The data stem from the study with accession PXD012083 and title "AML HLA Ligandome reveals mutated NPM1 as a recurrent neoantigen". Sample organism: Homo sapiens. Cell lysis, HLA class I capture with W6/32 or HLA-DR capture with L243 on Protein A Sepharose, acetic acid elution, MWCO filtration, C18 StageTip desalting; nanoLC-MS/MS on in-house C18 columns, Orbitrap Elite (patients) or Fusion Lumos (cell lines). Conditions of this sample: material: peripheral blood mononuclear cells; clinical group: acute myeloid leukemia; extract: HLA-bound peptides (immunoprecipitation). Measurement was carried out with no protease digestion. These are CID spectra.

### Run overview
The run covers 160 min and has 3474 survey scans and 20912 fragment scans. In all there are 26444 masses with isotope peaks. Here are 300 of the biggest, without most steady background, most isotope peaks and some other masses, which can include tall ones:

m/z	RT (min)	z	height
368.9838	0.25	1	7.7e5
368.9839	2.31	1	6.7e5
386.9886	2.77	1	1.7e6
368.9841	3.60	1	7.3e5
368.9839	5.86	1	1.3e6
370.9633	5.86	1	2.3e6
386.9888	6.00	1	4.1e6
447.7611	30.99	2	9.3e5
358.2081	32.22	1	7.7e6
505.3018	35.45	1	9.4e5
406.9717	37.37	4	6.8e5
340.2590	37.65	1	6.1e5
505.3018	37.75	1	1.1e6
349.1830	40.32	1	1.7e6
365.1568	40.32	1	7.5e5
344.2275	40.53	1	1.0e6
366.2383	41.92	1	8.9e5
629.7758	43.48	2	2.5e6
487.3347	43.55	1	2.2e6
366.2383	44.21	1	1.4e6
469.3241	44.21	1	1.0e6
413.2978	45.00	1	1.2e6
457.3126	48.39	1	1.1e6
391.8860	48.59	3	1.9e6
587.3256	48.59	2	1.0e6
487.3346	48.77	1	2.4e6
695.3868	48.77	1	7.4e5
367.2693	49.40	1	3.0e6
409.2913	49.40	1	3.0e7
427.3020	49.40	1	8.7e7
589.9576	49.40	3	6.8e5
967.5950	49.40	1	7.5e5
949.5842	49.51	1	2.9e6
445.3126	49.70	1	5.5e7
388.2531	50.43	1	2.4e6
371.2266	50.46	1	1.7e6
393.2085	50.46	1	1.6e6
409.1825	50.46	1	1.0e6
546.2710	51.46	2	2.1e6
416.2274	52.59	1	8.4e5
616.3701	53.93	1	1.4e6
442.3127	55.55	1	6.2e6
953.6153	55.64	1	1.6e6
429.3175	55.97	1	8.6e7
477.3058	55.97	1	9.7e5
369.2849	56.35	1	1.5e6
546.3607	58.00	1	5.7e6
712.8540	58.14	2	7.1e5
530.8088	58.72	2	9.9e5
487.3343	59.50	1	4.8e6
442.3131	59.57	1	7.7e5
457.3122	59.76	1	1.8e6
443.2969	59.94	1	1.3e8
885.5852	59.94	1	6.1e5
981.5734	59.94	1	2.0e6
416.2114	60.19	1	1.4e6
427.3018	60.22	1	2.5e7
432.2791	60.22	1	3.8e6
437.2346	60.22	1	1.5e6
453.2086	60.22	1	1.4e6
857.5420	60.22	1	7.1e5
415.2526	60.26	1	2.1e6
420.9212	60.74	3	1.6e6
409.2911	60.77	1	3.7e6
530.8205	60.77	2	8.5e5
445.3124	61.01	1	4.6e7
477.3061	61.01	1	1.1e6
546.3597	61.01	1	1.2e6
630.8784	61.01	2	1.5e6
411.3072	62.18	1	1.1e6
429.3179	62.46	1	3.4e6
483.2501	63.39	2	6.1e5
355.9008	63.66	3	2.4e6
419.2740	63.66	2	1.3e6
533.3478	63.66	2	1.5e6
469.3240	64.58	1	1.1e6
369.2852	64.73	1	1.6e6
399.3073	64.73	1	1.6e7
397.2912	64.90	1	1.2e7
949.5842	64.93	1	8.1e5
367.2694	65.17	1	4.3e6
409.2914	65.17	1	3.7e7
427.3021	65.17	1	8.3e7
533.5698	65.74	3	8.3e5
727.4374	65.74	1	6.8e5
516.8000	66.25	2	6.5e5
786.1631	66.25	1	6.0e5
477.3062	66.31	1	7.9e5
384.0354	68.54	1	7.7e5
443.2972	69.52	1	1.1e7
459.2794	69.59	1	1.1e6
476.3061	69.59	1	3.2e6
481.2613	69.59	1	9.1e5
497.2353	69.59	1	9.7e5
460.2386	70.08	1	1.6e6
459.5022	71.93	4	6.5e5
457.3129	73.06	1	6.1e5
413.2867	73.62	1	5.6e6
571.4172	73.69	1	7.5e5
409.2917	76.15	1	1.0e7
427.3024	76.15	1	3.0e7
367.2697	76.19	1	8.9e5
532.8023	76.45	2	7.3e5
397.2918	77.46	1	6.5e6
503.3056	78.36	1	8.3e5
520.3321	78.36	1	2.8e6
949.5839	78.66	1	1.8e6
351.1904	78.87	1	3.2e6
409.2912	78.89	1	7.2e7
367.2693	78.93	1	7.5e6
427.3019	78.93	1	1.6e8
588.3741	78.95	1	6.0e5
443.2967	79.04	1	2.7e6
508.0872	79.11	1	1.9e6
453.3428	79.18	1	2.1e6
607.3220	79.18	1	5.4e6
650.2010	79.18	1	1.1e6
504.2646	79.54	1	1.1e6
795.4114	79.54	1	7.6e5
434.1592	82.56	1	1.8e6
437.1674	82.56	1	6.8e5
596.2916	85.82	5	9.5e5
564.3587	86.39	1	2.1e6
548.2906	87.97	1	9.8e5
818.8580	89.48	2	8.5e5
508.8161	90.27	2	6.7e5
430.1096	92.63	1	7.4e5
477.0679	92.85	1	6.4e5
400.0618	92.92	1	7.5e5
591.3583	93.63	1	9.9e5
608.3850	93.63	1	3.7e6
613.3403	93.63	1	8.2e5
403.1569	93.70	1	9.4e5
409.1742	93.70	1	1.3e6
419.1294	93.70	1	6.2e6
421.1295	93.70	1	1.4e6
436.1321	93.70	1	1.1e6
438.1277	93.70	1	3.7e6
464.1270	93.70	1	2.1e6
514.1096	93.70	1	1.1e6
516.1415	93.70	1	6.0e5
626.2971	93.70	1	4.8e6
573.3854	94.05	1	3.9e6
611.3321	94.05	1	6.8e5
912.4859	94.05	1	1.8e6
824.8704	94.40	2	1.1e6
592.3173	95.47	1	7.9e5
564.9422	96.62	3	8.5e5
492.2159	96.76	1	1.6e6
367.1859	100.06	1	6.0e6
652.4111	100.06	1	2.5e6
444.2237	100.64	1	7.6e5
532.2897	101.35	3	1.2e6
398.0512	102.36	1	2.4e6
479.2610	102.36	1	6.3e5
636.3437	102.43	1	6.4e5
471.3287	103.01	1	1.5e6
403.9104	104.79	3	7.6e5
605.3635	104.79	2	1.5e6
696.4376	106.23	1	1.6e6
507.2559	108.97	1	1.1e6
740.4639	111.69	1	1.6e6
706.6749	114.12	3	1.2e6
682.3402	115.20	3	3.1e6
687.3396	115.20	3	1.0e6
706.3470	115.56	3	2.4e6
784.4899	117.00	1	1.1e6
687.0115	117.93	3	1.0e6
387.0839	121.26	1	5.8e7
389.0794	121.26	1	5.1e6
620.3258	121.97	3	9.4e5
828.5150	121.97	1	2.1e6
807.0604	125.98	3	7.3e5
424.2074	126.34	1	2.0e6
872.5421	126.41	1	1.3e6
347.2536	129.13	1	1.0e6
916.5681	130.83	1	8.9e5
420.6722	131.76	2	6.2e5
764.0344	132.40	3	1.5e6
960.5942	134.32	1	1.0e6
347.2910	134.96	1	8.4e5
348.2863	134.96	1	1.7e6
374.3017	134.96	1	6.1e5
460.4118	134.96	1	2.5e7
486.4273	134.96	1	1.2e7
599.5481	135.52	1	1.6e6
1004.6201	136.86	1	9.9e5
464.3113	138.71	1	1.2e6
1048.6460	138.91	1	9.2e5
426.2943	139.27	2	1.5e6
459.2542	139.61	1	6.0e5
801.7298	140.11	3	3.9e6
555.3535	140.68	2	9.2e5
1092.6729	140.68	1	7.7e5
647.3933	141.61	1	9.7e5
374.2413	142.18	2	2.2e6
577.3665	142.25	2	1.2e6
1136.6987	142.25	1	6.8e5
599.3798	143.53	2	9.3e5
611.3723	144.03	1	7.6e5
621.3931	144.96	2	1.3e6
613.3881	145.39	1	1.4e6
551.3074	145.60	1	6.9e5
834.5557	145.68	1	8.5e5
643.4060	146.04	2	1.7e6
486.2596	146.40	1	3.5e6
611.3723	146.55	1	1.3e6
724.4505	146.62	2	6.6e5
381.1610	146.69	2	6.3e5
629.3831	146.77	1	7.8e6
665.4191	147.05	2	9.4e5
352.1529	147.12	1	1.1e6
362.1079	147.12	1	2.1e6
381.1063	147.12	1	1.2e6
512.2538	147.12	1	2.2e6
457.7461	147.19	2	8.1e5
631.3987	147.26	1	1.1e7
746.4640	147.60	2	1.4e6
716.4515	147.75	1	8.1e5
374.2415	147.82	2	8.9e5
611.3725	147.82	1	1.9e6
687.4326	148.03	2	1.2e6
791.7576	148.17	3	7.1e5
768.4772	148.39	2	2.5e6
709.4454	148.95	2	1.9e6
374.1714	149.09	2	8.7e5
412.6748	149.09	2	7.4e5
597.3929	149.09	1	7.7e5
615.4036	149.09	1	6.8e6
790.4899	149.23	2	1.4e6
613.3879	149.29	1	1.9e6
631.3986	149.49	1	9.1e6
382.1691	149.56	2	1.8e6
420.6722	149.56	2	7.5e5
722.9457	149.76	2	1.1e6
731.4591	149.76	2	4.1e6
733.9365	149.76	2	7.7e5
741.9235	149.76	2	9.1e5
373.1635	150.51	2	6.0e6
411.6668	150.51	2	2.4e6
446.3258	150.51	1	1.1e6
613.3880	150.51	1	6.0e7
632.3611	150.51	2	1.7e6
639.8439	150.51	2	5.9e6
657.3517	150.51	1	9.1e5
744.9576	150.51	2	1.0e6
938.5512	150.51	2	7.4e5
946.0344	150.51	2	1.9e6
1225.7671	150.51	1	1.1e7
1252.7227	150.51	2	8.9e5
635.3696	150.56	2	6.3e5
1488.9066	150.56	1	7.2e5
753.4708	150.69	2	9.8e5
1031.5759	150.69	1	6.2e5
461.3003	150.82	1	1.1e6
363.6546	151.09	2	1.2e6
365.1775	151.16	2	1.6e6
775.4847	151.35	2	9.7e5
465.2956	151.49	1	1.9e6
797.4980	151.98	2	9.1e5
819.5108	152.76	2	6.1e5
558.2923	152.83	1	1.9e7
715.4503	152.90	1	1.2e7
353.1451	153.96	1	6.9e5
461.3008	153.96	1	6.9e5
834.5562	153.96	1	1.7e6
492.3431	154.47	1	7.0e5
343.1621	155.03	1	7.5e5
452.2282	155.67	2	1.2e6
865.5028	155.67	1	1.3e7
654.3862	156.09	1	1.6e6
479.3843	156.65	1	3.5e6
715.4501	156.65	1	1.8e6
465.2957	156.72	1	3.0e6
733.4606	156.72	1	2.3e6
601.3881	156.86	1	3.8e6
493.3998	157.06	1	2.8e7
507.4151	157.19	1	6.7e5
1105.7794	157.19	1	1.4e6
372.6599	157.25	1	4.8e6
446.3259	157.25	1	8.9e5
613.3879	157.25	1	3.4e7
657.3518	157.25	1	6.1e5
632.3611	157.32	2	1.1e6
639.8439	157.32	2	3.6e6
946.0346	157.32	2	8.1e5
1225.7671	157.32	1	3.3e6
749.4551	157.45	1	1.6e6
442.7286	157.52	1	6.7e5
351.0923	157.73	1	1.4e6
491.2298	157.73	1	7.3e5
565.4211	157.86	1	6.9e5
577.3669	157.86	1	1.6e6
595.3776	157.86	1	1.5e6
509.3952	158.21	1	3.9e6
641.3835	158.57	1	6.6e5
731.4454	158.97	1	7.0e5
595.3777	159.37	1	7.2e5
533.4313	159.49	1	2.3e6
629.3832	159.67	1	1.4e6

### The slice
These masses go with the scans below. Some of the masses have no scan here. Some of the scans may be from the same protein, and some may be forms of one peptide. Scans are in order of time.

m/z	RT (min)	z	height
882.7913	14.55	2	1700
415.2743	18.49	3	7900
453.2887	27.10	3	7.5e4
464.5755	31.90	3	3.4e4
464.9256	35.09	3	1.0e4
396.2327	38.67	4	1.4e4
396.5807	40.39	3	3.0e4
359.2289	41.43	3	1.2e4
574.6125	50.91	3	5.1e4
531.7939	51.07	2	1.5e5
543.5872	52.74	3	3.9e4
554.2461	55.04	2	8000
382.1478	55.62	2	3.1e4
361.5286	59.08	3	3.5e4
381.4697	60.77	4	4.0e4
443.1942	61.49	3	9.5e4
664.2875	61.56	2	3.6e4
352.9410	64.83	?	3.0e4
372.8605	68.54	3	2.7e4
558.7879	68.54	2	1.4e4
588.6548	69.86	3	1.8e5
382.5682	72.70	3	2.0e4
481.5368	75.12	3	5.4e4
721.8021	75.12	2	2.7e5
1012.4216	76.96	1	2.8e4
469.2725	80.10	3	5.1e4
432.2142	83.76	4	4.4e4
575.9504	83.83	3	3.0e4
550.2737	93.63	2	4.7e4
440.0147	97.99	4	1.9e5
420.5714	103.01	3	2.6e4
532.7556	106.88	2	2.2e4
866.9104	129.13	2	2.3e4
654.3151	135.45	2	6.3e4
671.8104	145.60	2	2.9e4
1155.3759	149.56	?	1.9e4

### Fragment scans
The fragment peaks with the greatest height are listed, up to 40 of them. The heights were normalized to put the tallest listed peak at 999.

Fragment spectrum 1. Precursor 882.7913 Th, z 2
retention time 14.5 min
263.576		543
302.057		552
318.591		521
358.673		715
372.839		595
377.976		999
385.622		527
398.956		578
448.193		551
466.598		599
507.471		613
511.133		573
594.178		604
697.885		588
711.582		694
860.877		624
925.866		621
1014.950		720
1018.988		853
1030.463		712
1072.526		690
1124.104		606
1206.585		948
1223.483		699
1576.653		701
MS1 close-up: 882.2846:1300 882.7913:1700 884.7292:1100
Fragment annotation: -
Putative peptide: no reliable match

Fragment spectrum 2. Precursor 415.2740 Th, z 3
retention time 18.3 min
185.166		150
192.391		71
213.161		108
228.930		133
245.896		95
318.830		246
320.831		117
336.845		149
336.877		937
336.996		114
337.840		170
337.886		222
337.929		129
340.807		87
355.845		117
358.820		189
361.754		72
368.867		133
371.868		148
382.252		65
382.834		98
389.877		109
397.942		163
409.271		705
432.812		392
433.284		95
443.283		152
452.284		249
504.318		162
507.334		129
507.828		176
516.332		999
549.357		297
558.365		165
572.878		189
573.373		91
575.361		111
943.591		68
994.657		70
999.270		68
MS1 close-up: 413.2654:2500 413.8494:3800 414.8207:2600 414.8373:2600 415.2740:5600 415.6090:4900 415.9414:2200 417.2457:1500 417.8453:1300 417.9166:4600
Fragment annotation:
a2: 185.17
b2: 213.16
b7-H2O²⁺: 361.75
y11³⁺: 382.25
parent-H2O³⁺: 409.27
y4: 433.28
y9-H2O²⁺: 443.28
y9²⁺: 452.28
y5: 504.32
y10-H2O²⁺: 507.33
y10-NH3²⁺: 507.83
y10²⁺: 516.33
b11²⁺: 549.36
y11²⁺: 572.88
y6: 575.36
Putative peptide: VLKVTKAAGTKK, probability 99%

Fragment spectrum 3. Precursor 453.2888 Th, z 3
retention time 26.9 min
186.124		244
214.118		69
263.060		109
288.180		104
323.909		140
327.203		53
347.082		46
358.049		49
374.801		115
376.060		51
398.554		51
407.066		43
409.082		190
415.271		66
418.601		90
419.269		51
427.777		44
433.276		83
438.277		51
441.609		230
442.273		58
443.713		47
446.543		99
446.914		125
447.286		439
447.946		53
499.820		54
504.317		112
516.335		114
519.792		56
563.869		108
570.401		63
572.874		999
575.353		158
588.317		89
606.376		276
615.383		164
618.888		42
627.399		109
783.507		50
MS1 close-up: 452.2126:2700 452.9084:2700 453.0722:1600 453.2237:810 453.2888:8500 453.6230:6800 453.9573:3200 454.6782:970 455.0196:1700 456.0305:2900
Against scan 2, the neutral mass is about 114.04 Da heavier. The peaks in common include that scan's y4, y5, y6, y10²⁺ and y11²⁺. Shifted by that mass, divided by the ion's charge: that scan's b2 to 327.20 (b3 here), b11²⁺ to 606.38 (b12²⁺ here).
Fragment annotation:
a2: 186.12
b2: 214.12
y6²⁺: 288.18
b3: 327.20
y4-H2O: 415.27
b8-NH3²⁺: 419.27
b8²⁺: 427.78
y4: 433.28
b4-NH3: 438.28
parent-H2O³⁺: 447.29
y5: 504.32
y10²⁺: 516.34
y11-H2O²⁺: 563.87
y11²⁺: 572.87
y6: 575.35
b12²⁺: 606.38
b7: 783.51
Putative peptide: NVLKVTKAAGTKK, probability 99%

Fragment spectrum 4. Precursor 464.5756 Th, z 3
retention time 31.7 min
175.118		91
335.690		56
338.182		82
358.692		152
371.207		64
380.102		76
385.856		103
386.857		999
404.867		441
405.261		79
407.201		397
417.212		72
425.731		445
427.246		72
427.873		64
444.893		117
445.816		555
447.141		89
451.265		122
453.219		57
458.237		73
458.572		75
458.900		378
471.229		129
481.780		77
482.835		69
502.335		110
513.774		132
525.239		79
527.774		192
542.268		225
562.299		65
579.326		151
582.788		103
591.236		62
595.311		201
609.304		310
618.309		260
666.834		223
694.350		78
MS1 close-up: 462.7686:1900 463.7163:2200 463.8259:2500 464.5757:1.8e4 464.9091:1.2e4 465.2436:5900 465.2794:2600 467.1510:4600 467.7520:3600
Fragment annotation:
y1: 175.12
y2: 338.18
b7²⁺: 407.20
y6-NH3²⁺: 417.21
y6²⁺: 425.73
b4: 427.25
y3: 451.27
parent-H2O³⁺: 458.57
parent-NH3³⁺: 458.90
b8²⁺: 471.23
b5-NH3: 525.24
b9²⁺: 527.77
b5: 542.27
y4-NH3: 562.30
y4: 579.33
y9²⁺: 582.79
b10²⁺: 609.30
y10²⁺: 618.31
y5: 694.35
Putative peptide: RAAQDRDQIYR, probability 99%

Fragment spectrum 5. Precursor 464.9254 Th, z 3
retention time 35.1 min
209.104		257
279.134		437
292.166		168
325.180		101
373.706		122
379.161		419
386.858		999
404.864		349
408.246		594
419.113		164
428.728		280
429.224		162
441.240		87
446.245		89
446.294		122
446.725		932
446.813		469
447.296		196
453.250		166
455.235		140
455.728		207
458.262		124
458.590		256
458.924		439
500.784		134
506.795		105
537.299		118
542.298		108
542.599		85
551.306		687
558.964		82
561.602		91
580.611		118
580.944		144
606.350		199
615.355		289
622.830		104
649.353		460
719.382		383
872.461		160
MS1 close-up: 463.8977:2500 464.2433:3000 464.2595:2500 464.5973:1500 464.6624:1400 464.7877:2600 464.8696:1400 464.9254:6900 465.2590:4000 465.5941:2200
Fragment annotation:
b2: 292.17
parent-H2O³⁺: 458.92
y9²⁺: 500.78
y5: 537.30
b10²⁺: 542.30
y10²⁺: 551.31
b11²⁺: 606.35
y11²⁺: 615.36
y8: 872.46
Putative peptide: YKTKPTHGIGKY, probability 99%

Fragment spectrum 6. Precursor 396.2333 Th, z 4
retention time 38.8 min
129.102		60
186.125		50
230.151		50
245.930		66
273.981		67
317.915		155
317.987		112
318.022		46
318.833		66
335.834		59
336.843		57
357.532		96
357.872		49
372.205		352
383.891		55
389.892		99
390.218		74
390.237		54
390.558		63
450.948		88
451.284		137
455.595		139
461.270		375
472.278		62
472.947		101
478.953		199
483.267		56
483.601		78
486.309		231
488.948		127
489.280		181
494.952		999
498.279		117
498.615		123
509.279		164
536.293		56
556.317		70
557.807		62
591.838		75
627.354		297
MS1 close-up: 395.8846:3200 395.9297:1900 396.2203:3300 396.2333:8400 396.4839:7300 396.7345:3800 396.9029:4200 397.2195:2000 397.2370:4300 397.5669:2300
Fragment annotation:
y12³⁺: 461.27
b13³⁺: 472.95
y13³⁺: 494.95
y9²⁺: 556.32
y10²⁺: 591.84
y11²⁺: 627.35
Putative peptide: VTKAAGTKKQFQKF, probability 90%

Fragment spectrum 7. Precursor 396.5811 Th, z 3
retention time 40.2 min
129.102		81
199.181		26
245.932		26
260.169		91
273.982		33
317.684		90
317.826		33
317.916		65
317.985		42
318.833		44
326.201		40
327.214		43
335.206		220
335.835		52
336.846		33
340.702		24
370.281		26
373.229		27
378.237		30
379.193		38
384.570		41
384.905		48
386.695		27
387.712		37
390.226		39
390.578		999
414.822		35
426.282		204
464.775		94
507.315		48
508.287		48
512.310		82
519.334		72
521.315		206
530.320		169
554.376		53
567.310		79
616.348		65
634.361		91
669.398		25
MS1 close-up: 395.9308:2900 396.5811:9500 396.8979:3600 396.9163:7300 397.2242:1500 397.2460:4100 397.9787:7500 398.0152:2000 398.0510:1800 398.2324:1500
Fragment annotation:
y1-H2O: 129.10
y4²⁺: 260.17
y5²⁺: 317.68
b6-H2O²⁺: 326.20
b3: 327.21
b6²⁺: 335.21
y3-H2O: 370.28
int MKI: 373.23
parent-H2O³⁺: 390.58
b4: 426.28
b8²⁺: 464.78
b9-H2O²⁺: 512.31
y4: 519.33
b9²⁺: 521.32
b5: 554.38
y5-H2O: 616.35
y5: 634.36
b6: 669.40
Putative peptide: GRLVKDMKIK, probability 99%

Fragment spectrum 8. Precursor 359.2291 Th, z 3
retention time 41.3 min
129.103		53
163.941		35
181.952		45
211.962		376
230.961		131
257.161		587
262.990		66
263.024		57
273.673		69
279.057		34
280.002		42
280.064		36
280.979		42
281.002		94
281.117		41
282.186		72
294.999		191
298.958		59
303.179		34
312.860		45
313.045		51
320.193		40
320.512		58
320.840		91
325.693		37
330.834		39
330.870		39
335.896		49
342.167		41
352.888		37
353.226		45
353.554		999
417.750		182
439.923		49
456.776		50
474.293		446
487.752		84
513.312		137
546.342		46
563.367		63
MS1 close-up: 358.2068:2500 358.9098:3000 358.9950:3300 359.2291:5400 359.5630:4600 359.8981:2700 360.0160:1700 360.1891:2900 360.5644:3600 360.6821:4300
Fragment annotation:
y4²⁺: 257.16
b5-NH3²⁺: 273.67
b5²⁺: 282.19
y2: 303.18
y5²⁺: 325.69
parent-H2O³⁺: 353.23
parent-NH3³⁺: 353.55
y7²⁺: 417.75
y8²⁺: 474.29
y4: 513.31
b5-NH3: 546.34
b5: 563.37
Putative peptide: KLLAHPLQR, probability 99%

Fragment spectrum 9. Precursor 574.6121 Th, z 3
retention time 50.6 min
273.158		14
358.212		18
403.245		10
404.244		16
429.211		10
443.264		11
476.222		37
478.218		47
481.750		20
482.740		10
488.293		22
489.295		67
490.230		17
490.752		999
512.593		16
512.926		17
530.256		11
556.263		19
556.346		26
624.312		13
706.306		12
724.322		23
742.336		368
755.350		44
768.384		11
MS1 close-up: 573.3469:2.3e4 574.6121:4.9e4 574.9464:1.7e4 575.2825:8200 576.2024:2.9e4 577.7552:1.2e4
Fragment annotation:
b5: 429.21
y8-H2O²⁺: 481.75
y8²⁺: 490.75
y14³⁺: 512.59
y14³⁺ M+1: 512.93
b6: 530.26
y5: 624.31
b8-H2O: 724.32
b8: 742.34
y6: 755.35
y14²⁺: 768.38
Putative peptide: ADGGKTPDPKMNARTY, probability 90%

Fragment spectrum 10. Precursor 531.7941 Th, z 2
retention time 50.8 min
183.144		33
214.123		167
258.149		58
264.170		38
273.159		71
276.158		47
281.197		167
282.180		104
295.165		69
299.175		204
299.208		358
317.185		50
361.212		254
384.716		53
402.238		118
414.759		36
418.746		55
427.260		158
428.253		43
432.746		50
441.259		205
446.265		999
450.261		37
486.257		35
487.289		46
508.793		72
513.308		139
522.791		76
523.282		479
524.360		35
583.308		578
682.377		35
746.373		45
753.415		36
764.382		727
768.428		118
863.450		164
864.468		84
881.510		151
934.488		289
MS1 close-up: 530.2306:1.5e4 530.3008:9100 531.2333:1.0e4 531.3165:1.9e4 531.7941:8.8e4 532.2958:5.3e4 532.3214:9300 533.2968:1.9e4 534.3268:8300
Fragment annotation:
b3-H2O: 281.20
b3-NH3: 282.18
y2: 295.17
b3: 299.21
b7²⁺: 384.72
b8-NH3²⁺: 432.75
b8²⁺: 441.26
int KEDI: 486.26
parent-H2O²⁺: 522.79
parent-NH3²⁺: 523.28
b5: 524.36
int PKEDI: 583.31
y6-H2O: 746.37
y6: 764.38
b7: 768.43
y7: 863.45
b8: 881.51
y8: 934.49
Putative peptide: KAVPKEDIY, probability 99%

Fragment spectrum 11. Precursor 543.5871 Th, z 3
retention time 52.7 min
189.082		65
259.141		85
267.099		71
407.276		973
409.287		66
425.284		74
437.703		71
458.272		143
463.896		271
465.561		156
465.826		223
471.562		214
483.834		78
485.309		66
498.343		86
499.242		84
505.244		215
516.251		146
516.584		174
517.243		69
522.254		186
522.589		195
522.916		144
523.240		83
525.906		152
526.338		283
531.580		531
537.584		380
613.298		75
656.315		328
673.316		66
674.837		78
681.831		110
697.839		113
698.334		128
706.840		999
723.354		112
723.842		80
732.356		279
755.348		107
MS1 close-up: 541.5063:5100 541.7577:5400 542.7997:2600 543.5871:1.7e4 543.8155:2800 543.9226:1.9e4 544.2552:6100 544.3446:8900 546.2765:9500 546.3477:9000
Fragment annotation:
y2: 267.10
b8²⁺: 437.70
y12³⁺: 471.56
y13³⁺: 505.24
parent-CH4SO³⁺: 522.25
parent-CH4SO³⁺ M+1: 522.59
parent-H2O³⁺: 537.58
y11²⁺: 656.32
b12-NH3²⁺: 673.32
y12-CH4SO²⁺: 674.84
b12²⁺: 681.83
y12-H2O²⁺: 697.84
y5: 698.33
y12²⁺: 706.84
b13-H2O²⁺: 723.35
b13-NH3²⁺: 723.84
b13²⁺: 732.36
y6: 755.35
Putative peptide: DTTSKFGHGRFQTM[Oxidation], probability 90%

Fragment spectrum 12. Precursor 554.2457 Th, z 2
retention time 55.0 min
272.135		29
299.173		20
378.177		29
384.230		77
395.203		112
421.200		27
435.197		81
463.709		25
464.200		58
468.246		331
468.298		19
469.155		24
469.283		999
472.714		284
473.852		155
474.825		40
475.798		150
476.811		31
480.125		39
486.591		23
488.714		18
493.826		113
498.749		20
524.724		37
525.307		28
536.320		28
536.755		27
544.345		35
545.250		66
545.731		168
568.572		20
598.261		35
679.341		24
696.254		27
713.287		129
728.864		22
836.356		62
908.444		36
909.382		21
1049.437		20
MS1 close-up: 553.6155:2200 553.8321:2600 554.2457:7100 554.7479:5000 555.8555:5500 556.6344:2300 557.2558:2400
Fragment annotation:
b2: 272.14
y3-NH3: 378.18
y3: 395.20
b3: 435.20
b7²⁺: 463.71
parent-NH3²⁺: 545.73
b4: 598.26
b5: 713.29
y6: 836.36
b7-NH3: 909.38
Putative peptide: RDYYDRGY, probability 99%

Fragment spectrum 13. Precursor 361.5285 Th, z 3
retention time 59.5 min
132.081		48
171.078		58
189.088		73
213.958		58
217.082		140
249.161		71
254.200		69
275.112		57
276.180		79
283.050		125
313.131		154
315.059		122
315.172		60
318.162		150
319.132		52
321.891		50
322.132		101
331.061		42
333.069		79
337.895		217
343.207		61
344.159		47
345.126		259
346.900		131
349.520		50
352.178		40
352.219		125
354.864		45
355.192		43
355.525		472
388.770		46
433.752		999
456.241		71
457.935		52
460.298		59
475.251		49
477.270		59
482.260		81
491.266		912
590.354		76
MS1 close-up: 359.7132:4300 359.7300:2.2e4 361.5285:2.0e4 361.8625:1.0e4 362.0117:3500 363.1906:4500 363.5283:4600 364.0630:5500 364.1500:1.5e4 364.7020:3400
Fragment annotation:
a2: 189.09
b2: 217.08
y6²⁺: 352.22
parent-H2O³⁺: 355.53
y7²⁺: 433.75
y8-H2O²⁺: 482.26
y8²⁺: 491.27
y5: 590.35
Putative peptide: TDYISKVKE, probability 60% or SEYIKSLKD, probability 35%

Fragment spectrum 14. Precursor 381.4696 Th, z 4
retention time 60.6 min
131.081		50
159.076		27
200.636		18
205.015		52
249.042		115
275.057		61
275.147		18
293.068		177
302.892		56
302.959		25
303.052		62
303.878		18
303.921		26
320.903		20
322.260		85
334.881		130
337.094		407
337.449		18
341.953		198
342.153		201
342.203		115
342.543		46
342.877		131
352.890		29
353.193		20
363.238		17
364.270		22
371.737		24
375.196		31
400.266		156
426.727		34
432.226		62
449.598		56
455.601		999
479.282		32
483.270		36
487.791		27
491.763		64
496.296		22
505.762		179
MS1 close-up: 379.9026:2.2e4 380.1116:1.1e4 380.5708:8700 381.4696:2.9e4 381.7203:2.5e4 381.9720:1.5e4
Fragment annotation:
a2: 131.08
b2: 159.08
y3²⁺: 200.64
b5²⁺: 275.15
y12⁴⁺: 341.95
y12⁴⁺ M+1: 342.20
y3: 400.27
b9²⁺: 432.23
y12³⁺: 455.60
y13³⁺: 479.28
y9²⁺: 487.79
b10²⁺: 505.76
Putative peptide: SAPRHGSLGFLPRK, probability 90%

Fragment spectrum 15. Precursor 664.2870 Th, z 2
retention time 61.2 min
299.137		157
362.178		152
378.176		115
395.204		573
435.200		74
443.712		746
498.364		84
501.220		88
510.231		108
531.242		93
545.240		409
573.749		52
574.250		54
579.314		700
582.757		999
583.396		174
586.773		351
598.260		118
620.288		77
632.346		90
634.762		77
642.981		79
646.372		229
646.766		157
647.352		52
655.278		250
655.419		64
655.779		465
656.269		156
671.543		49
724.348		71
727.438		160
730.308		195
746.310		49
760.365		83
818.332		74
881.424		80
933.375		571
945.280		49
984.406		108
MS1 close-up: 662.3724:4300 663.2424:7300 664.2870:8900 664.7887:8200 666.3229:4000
Fragment annotation:
a2: 299.14
y3-NH3: 378.18
y3: 395.20
y7-NH3²⁺: 435.20
y7²⁺: 443.71
y8²⁺: 501.22
y4: 510.23
b8²⁺: 545.24
b9²⁺: 573.75
y9-NH3²⁺: 574.25
y9²⁺: 582.76
b4: 598.26
b5: 655.28
parent-NH3²⁺: 655.78
y5-NH3: 656.27
y6: 730.31
b6: 818.33
b7: 933.38
y8-NH3: 984.41
Putative peptide: YYDRGYDRGY, probability 99%

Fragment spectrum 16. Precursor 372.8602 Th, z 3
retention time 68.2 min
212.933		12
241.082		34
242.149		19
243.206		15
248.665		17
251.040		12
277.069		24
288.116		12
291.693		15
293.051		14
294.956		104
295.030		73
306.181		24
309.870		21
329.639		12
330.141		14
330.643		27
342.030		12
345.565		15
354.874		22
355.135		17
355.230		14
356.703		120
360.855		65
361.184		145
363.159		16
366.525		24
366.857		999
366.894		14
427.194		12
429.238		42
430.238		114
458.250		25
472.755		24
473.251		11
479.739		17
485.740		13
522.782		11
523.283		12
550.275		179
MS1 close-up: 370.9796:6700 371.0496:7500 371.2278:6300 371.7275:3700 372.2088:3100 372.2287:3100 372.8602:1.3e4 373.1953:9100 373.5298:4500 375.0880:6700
Fragment annotation:
b2-NH3: 241.08
y4²⁺: 248.67
y5²⁺: 306.18
y6²⁺: 356.70
parent-H2O³⁺: 366.86
b7-H2O²⁺: 427.19
y7²⁺: 430.24
b8²⁺: 485.74
Putative peptide: QEFTDHLVK, probability 95%

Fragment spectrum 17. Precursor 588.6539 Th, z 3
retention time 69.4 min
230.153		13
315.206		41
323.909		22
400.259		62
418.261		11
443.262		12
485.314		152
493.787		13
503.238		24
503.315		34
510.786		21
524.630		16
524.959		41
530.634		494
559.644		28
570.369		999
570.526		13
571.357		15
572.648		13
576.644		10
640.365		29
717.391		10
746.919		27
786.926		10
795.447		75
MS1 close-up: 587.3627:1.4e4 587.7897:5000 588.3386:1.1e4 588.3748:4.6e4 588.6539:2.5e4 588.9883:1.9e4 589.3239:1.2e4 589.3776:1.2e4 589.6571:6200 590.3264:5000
Fragment annotation: -
Putative peptide: not identified

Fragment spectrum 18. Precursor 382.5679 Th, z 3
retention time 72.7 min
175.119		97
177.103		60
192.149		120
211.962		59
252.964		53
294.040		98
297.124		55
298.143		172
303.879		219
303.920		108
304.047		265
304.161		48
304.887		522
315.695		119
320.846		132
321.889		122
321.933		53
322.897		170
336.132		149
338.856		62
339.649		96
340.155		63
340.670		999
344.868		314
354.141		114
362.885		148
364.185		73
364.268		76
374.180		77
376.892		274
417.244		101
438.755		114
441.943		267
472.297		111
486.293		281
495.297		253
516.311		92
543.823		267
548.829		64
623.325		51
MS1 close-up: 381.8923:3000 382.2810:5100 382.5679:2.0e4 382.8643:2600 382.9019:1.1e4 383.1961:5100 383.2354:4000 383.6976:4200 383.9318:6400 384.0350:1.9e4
Fragment annotation:
y1: 175.12
y2: 304.16
b5²⁺: 315.70
parent-NH3³⁺: 376.89
y3: 417.24
y7²⁺: 438.76
b8²⁺: 486.29
y8²⁺: 495.30
y4: 516.31
Putative peptide: RLFGRVLER, probability 99%

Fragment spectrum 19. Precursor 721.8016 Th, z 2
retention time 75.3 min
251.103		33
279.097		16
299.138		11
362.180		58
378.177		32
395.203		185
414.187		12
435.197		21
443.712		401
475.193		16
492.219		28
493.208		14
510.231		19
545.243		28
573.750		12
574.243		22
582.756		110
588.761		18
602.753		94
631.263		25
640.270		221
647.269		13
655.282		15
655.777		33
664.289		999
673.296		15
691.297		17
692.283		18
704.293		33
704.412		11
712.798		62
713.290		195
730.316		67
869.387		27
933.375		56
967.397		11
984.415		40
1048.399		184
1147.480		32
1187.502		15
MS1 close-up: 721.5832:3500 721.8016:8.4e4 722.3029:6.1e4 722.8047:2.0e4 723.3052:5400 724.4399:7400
Against scan 15, this peptide measures about 115.03 Da heavier. The peaks in common include scan 15's y3, y4, y6, y7²⁺ and y9²⁺. Shifted by that mass, divided by the ion's charge: that scan's b4 to 713.29 (b5 here), b6 to 933.38 (b7 here), b7 to 1048.40 (b8 here), b8²⁺ to 602.75 (b9²⁺ here), b9²⁺ to 631.26 (b10²⁺ here).
Fragment annotation:
a2: 251.10
b2: 279.10
y3-NH3: 378.18
y3: 395.20
y7-NH3²⁺: 435.20
y7²⁺: 443.71
y4-H2O: 492.22
y4-NH3: 493.21
y4: 510.23
y9-H2O²⁺: 573.75
y9-NH3²⁺: 574.24
y9²⁺: 582.76
b9²⁺: 602.75
b10²⁺: 631.26
y5-H2O: 655.28
y10-NH3²⁺: 655.78
y10²⁺: 664.29
y5: 673.30
parent-H2O²⁺: 712.80
b5: 713.29
y6: 730.32
y7-NH3: 869.39
b7: 933.38
y8-NH3: 984.42
b8: 1048.40
y9-NH3: 1147.48
Putative peptide: DYYDRGYDRGY, probability 99%

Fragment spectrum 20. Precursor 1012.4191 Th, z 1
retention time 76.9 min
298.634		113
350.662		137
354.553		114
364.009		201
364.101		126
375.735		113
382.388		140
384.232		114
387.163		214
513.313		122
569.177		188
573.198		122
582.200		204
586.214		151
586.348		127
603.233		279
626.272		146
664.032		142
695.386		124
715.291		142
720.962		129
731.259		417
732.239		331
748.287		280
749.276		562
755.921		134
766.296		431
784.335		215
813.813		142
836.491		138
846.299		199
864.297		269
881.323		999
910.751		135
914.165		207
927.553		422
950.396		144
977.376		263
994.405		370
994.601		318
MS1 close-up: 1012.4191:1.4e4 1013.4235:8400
Fragment annotation:
b4: 387.16
b6-NH3: 586.21
b6: 603.23
y5: 626.27
b7-H2O: 748.29
b7-NH3: 749.28
b7: 766.30
y7: 784.34
b8-NH3: 864.30
b8: 881.32
parent-H2O: 994.41
Putative peptide: NNASTDYDL, probability 98%

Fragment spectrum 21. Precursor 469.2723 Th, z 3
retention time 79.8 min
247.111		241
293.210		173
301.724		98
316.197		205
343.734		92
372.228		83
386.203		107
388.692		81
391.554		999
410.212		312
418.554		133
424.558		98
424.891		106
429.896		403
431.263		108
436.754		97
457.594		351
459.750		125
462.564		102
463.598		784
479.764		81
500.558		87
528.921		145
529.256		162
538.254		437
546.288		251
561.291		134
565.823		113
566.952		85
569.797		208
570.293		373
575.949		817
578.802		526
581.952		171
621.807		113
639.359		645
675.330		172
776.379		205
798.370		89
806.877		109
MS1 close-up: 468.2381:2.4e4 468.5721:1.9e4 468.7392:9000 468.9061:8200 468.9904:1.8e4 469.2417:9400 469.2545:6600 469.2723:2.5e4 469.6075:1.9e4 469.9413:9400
Fragment annotation:
y7²⁺: 388.69
y4: 431.26
parent-NH3³⁺: 463.60
b8-NH3²⁺: 479.76
y5-NH3: 529.26
y5: 546.29
y10²⁺: 565.82
y11²⁺: 639.36
y6: 675.33
y7: 776.38
Putative peptide: KFKLITEDVQGK, probability 99%

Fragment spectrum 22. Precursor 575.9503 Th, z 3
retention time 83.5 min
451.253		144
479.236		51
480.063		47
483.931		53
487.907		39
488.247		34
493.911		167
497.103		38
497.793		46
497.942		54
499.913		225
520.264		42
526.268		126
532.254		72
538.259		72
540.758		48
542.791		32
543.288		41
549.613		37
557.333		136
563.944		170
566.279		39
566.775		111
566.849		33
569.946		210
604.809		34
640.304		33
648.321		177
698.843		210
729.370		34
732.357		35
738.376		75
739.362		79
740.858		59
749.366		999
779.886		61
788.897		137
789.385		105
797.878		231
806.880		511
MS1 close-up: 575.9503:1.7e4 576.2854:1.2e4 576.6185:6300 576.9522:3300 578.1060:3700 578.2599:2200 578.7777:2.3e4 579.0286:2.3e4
Fragment annotation:
y13³⁺: 499.91
y14³⁺: 538.26
y9²⁺: 540.76
parent-H2O³⁺: 569.95
y10²⁺: 604.81
y11²⁺: 648.32
y12²⁺: 698.84
b13-H2O²⁺: 729.37
b13²⁺: 738.38
y6: 739.36
y13-NH3²⁺: 740.86
y13²⁺: 749.37
b14-H2O²⁺: 779.89
b14²⁺: 788.90
y14-H2O²⁺: 797.88
y14²⁺: 806.88
Putative peptide: IDTTSKFGHGRFQTM, probability 99%

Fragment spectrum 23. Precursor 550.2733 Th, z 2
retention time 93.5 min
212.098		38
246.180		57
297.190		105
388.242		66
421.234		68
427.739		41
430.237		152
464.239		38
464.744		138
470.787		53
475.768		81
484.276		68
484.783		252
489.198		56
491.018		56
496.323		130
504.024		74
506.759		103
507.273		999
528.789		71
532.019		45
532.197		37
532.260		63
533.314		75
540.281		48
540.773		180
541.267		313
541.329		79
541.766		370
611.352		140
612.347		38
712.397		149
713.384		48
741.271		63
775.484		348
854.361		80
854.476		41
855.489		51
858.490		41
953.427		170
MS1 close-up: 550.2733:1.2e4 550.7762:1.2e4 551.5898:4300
Fragment annotation:
y2: 246.18
y7-H2O²⁺: 421.23
y7²⁺: 430.24
b4: 489.20
y4: 496.32
parent-H2O²⁺: 541.27
parent-NH3²⁺: 541.77
y5: 611.35
y6: 712.40
b6: 741.27
b7: 854.36
b8: 953.43
Putative peptide: [Gln->pyro-Glu]-QEFTDHLVK, probability 99%

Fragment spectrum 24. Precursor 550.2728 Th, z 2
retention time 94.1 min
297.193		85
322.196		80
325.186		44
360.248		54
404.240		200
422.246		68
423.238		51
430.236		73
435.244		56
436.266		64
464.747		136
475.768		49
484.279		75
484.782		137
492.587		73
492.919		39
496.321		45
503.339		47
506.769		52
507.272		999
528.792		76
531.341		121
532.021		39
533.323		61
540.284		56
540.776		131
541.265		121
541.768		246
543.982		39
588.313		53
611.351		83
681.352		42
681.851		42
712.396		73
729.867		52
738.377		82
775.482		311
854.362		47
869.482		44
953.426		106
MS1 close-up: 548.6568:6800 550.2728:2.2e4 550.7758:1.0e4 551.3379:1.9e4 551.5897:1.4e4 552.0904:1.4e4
Same precursor as scan 23. Shared peaks include scan 23's b7, b8, y4, y5, y6 and y7²⁺.
Fragment annotation:
y7²⁺: 430.24
y4: 496.32
parent-H2O²⁺: 541.27
y5: 611.35
y6: 712.40
b7: 854.36
b8: 953.43
Putative peptide: [Gln->pyro-Glu]-QEFTDHLVK, probability 99%

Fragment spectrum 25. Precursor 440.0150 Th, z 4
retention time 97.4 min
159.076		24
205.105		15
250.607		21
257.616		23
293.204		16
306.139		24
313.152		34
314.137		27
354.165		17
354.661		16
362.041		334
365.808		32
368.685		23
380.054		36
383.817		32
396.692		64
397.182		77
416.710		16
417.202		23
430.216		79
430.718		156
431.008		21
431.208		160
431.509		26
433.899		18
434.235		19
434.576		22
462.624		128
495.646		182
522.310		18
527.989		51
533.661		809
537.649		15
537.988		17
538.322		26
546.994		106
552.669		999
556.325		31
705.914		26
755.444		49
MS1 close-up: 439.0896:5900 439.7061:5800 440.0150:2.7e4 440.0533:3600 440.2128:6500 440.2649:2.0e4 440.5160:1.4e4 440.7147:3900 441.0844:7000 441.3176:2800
Fragment annotation:
b2: 159.08
y13³⁺: 462.62
y14³⁺: 495.65
y15³⁺: 533.66
b16³⁺: 537.65
b16³⁺ M+1: 537.99
b16³⁺ M+2: 538.32
y16³⁺: 552.67
b14²⁺: 705.91
b15²⁺: 755.44
Putative peptide: TGNVSIRGRILSGVVTK, probability 90%

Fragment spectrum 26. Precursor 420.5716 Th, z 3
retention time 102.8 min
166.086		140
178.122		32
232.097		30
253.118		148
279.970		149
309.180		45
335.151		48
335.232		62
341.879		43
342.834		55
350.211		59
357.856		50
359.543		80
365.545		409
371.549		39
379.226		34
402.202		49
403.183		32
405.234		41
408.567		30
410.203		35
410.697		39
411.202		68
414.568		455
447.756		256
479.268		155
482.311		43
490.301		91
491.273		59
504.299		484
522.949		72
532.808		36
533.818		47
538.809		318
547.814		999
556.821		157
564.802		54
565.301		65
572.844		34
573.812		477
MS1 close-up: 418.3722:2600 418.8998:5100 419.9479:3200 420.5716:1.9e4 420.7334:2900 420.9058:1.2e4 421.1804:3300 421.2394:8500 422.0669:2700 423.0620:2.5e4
Fragment annotation:
y1: 166.09
y2: 253.12
b6²⁺: 379.23
parent-H2O³⁺: 414.57
b7²⁺: 447.76
b8²⁺: 504.30
b9-H2O²⁺: 538.81
b9²⁺: 547.81
y9-H2O²⁺: 564.80
y9-NH3²⁺: 565.30
y9²⁺: 573.81
Putative peptide: IPRSFRHLSF, probability 95%

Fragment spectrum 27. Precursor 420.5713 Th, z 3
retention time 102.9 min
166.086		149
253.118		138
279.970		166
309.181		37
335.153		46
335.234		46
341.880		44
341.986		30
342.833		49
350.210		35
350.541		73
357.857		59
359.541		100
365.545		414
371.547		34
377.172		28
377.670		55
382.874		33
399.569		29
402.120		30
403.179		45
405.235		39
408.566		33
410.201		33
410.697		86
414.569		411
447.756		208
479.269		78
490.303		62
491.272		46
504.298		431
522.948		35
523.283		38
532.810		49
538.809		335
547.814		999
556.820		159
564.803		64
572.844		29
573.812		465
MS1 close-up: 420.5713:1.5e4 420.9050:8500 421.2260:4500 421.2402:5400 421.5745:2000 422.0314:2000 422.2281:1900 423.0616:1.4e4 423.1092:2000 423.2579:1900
Same precursor as scan 26 and at about the same time. Shared peaks include scan 26's b7²⁺, b8²⁺, b9²⁺, y1, y2 and y9²⁺.
Fragment annotation:
y1: 166.09
y2: 253.12
y9³⁺: 382.87
parent-H2O³⁺: 414.57
b7²⁺: 447.76
b8²⁺: 504.30
b9-H2O²⁺: 538.81
b9²⁺: 547.81
y9-H2O²⁺: 564.80
y9²⁺: 573.81
Putative peptide: IPRSFRHLSF, probability 90%

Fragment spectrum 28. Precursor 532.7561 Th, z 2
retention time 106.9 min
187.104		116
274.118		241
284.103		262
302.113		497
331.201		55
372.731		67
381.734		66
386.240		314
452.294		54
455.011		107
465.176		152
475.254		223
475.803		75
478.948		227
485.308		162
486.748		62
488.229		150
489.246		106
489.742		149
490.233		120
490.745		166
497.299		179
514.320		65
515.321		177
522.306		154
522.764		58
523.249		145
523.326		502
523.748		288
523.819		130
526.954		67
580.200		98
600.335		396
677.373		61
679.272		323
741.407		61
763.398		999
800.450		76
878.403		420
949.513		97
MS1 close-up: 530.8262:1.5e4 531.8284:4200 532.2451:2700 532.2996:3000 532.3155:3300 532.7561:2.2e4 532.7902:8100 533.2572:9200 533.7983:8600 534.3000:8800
Fragment annotation:
a2: 274.12
b2-H2O: 284.10
b2: 302.11
y4: 386.24
b3: 465.18
y5: 485.31
b8²⁺: 488.23
parent-H2O²⁺: 523.75
b4: 580.20
y6: 600.34
b5: 679.27
y7: 763.40
b7: 878.40
Putative peptide: DWYDVKAPA, probability 99%

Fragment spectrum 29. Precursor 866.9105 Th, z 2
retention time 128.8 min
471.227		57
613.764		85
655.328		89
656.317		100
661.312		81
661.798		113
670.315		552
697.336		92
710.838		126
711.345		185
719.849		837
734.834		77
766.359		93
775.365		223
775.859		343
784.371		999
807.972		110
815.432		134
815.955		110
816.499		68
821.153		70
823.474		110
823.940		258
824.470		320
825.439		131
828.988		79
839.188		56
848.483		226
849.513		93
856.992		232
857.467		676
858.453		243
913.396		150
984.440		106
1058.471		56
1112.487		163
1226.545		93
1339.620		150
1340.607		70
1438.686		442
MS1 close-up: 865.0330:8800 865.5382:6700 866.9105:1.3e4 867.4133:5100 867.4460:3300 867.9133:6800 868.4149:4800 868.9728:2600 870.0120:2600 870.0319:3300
Fragment annotation:
b4: 471.23
b11²⁺: 613.76
b6: 655.33
b12-H2O²⁺: 661.31
b12-NH3²⁺: 661.80
b12²⁺: 670.32
b13-H2O²⁺: 710.84
b13-NH3²⁺: 711.35
b13²⁺: 719.85
b7-H2O: 766.36
b14-H2O²⁺: 775.37
b14-NH3²⁺: 775.86
b7: 784.37
b8: 913.40
b9: 984.44
b10: 1112.49
b11: 1226.55
b12: 1339.62
b13: 1438.69
Putative peptide: ARENPSEEAQNLVEF, probability 99%

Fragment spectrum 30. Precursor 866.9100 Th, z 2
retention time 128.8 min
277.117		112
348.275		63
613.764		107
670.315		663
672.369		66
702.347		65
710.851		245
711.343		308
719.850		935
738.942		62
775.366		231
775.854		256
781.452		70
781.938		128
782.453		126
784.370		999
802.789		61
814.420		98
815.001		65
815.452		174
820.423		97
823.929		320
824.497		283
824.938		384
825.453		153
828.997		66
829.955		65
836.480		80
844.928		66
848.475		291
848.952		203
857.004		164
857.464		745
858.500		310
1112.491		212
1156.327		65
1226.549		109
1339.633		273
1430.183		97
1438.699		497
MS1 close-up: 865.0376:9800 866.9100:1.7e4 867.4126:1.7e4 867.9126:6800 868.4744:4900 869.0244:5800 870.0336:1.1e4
Same precursor as scan 29 and at about the same time. The peaks in common include that scan's b7, b10, b11, b11²⁺, b12, b12²⁺, b13 and b13²⁺.
Fragment annotation:
y2-H2O: 277.12
b11²⁺: 613.76
b12²⁺: 670.32
b13-H2O²⁺: 710.85
b13-NH3²⁺: 711.34
b13²⁺: 719.85
b14-H2O²⁺: 775.37
b14-NH3²⁺: 775.85
b7: 784.37
y7: 820.42
b10: 1112.49
b11: 1226.55
b12: 1339.63
b13: 1438.70
Putative peptide: ARENPSEEAQNLVEF, probability 90%

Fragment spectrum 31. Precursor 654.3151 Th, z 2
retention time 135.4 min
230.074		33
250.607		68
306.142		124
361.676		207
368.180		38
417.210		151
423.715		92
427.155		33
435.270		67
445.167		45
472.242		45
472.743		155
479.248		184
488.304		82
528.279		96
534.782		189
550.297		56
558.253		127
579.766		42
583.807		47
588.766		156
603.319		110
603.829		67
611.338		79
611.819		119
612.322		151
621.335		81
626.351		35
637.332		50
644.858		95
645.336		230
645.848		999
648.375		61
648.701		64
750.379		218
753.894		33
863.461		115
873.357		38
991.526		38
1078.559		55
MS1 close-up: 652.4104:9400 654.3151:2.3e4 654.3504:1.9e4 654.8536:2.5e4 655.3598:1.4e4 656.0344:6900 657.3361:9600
Fragment annotation:
b2: 230.07
y7-NH3²⁺: 423.72
b4-H2O: 427.16
y3: 435.27
b4: 445.17
y4: 550.30
b5: 558.25
b10-H2O²⁺: 579.77
b10²⁺: 588.77
y5-H2O: 603.32
y5: 621.34
y6: 750.38
y7: 863.46
b8: 873.36
y8: 991.53
y9: 1078.56
Putative peptide: NDSQIEADFRL, probability 99%

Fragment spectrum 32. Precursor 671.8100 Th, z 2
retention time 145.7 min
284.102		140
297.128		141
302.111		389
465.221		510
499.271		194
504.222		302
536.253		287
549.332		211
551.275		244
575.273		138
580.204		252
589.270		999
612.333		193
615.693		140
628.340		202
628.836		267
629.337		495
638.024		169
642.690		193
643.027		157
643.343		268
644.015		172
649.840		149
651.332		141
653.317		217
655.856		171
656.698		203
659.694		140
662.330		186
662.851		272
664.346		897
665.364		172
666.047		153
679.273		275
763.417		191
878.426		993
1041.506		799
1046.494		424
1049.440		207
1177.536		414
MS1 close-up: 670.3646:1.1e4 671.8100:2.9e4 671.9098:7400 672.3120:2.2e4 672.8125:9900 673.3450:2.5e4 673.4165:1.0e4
Against scan 28, this peptide measures about 278.11 Da heavier. The peaks in common include that scan's b2, b4 and b5. Shifted by that mass: scan 28's y4 to 664.35 (y6 here), y5 to 763.42 (y7 here), y7 to 1041.51 (y9 here).
Fragment annotation:
b2-H2O: 284.10
y2: 297.13
b2: 302.11
y4: 465.22
y5: 536.25
b4: 580.20
b10²⁺: 589.27
y6: 664.35
b5: 679.27
y7: 763.42
y9: 1041.51
b9: 1046.49
b10: 1177.54
Putative peptide: DWYDVKAPAMF, probability 99%

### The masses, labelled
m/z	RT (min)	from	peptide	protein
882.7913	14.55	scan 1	no label	-
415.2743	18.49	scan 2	VLKVTKAAGTKK	RPS11
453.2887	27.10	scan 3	NVLKVTKAAGTKK	RPS11
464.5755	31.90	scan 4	RAAQDRDQIYR	TRA2B
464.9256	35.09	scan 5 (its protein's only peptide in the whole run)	YKTKPTHGIGKY	MRPL48 (rests on one peptide)
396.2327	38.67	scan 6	VTKAAGTKKQFQKF	RPS11
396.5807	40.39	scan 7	GRLVKDMKIK	RPS2
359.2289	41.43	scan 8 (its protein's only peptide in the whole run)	KLLAHPLQR	BABAM1 (rests on one peptide)
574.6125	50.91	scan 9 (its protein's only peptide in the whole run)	ADGGKTPDPKMNARTY	SF3B1 (rests on one peptide)
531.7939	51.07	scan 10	KAVPKEDIY	HNRNPA0
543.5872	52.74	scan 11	DTTSKFGHGRFQTM[Oxidation]	RPL3
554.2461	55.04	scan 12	RDYYDRGY	TRA2B
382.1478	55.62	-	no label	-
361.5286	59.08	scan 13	TDYISKVKE (uncertain)	ARL6IP5, if the peptide is right
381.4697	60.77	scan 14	SAPRHGSLGFLPRK	RPL3
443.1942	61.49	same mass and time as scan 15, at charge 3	YYDRGYDRGY	TRA2B (or a close relative)
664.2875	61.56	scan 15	YYDRGYDRGY	TRA2B (or a close relative)
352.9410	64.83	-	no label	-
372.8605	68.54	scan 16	QEFTDHLVK	RPS2
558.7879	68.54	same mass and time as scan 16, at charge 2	QEFTDHLVK	RPS2
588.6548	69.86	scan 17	no label	-
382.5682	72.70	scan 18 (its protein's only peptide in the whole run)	RLFGRVLER	P3H4 (rests on one peptide)
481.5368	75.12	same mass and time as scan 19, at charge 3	DYYDRGYDRGY	TRA2B
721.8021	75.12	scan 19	DYYDRGYDRGY	TRA2B
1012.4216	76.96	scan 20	NNASTDYDL	RPL3
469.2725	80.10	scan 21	KFKLITEDVQGK	RPS3A
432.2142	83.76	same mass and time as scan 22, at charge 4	IDTTSKFGHGRFQTM	RPL3
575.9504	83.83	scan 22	IDTTSKFGHGRFQTM	RPL3
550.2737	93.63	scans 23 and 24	[Gln->pyro-Glu]-QEFTDHLVK	RPS2
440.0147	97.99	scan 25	TGNVSIRGRILSGVVTK	RPS11
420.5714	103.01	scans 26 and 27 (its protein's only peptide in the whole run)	IPRSFRHLSF	RASA3 (rests on one peptide)
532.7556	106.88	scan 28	DWYDVKAPA	RPS3A
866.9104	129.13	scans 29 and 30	ARENPSEEAQNLVEF	SF3A3
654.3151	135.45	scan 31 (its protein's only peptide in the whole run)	NDSQIEADFRL	TOP1 (rests on one peptide)
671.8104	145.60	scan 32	DWYDVKAPAMF	RPS3A
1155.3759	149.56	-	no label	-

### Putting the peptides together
- Scans 2, 3, 6 and 25: 4 peptides of Small ribosomal subunit protein uS17 (RPS11, P62280). These scans cover residues 63-79 and 141-158 of its 158 residues.
- Scans 4, 12, 15 and 19: 4 peptides of Transformer-2 protein homolog beta (TRA2B, P62995). These scans cover residues 219-230 and 251-261 of its 288 residues. 1 of the peptides could also come from a close relative.
- Scans 7, 16, 23 and 24: 2 peptides of Small ribosomal subunit protein uS5 (RPS2, P15880). These scans cover residues 67-76 and 267-275 of its 293 residues.
- Scans 11, 14, 20 and 22: 4 peptides of Large ribosomal subunit protein uL3 (RPL3, P39023). These scans cover residues 7-20, 301-309 and 368-382 of its 403 residues.
- Scans 21, 28 and 32: 3 peptides of Small ribosomal subunit protein eS1 (RPS3A, P61247). These scans cover residues 29-39 and 83-94 of its 264 residues.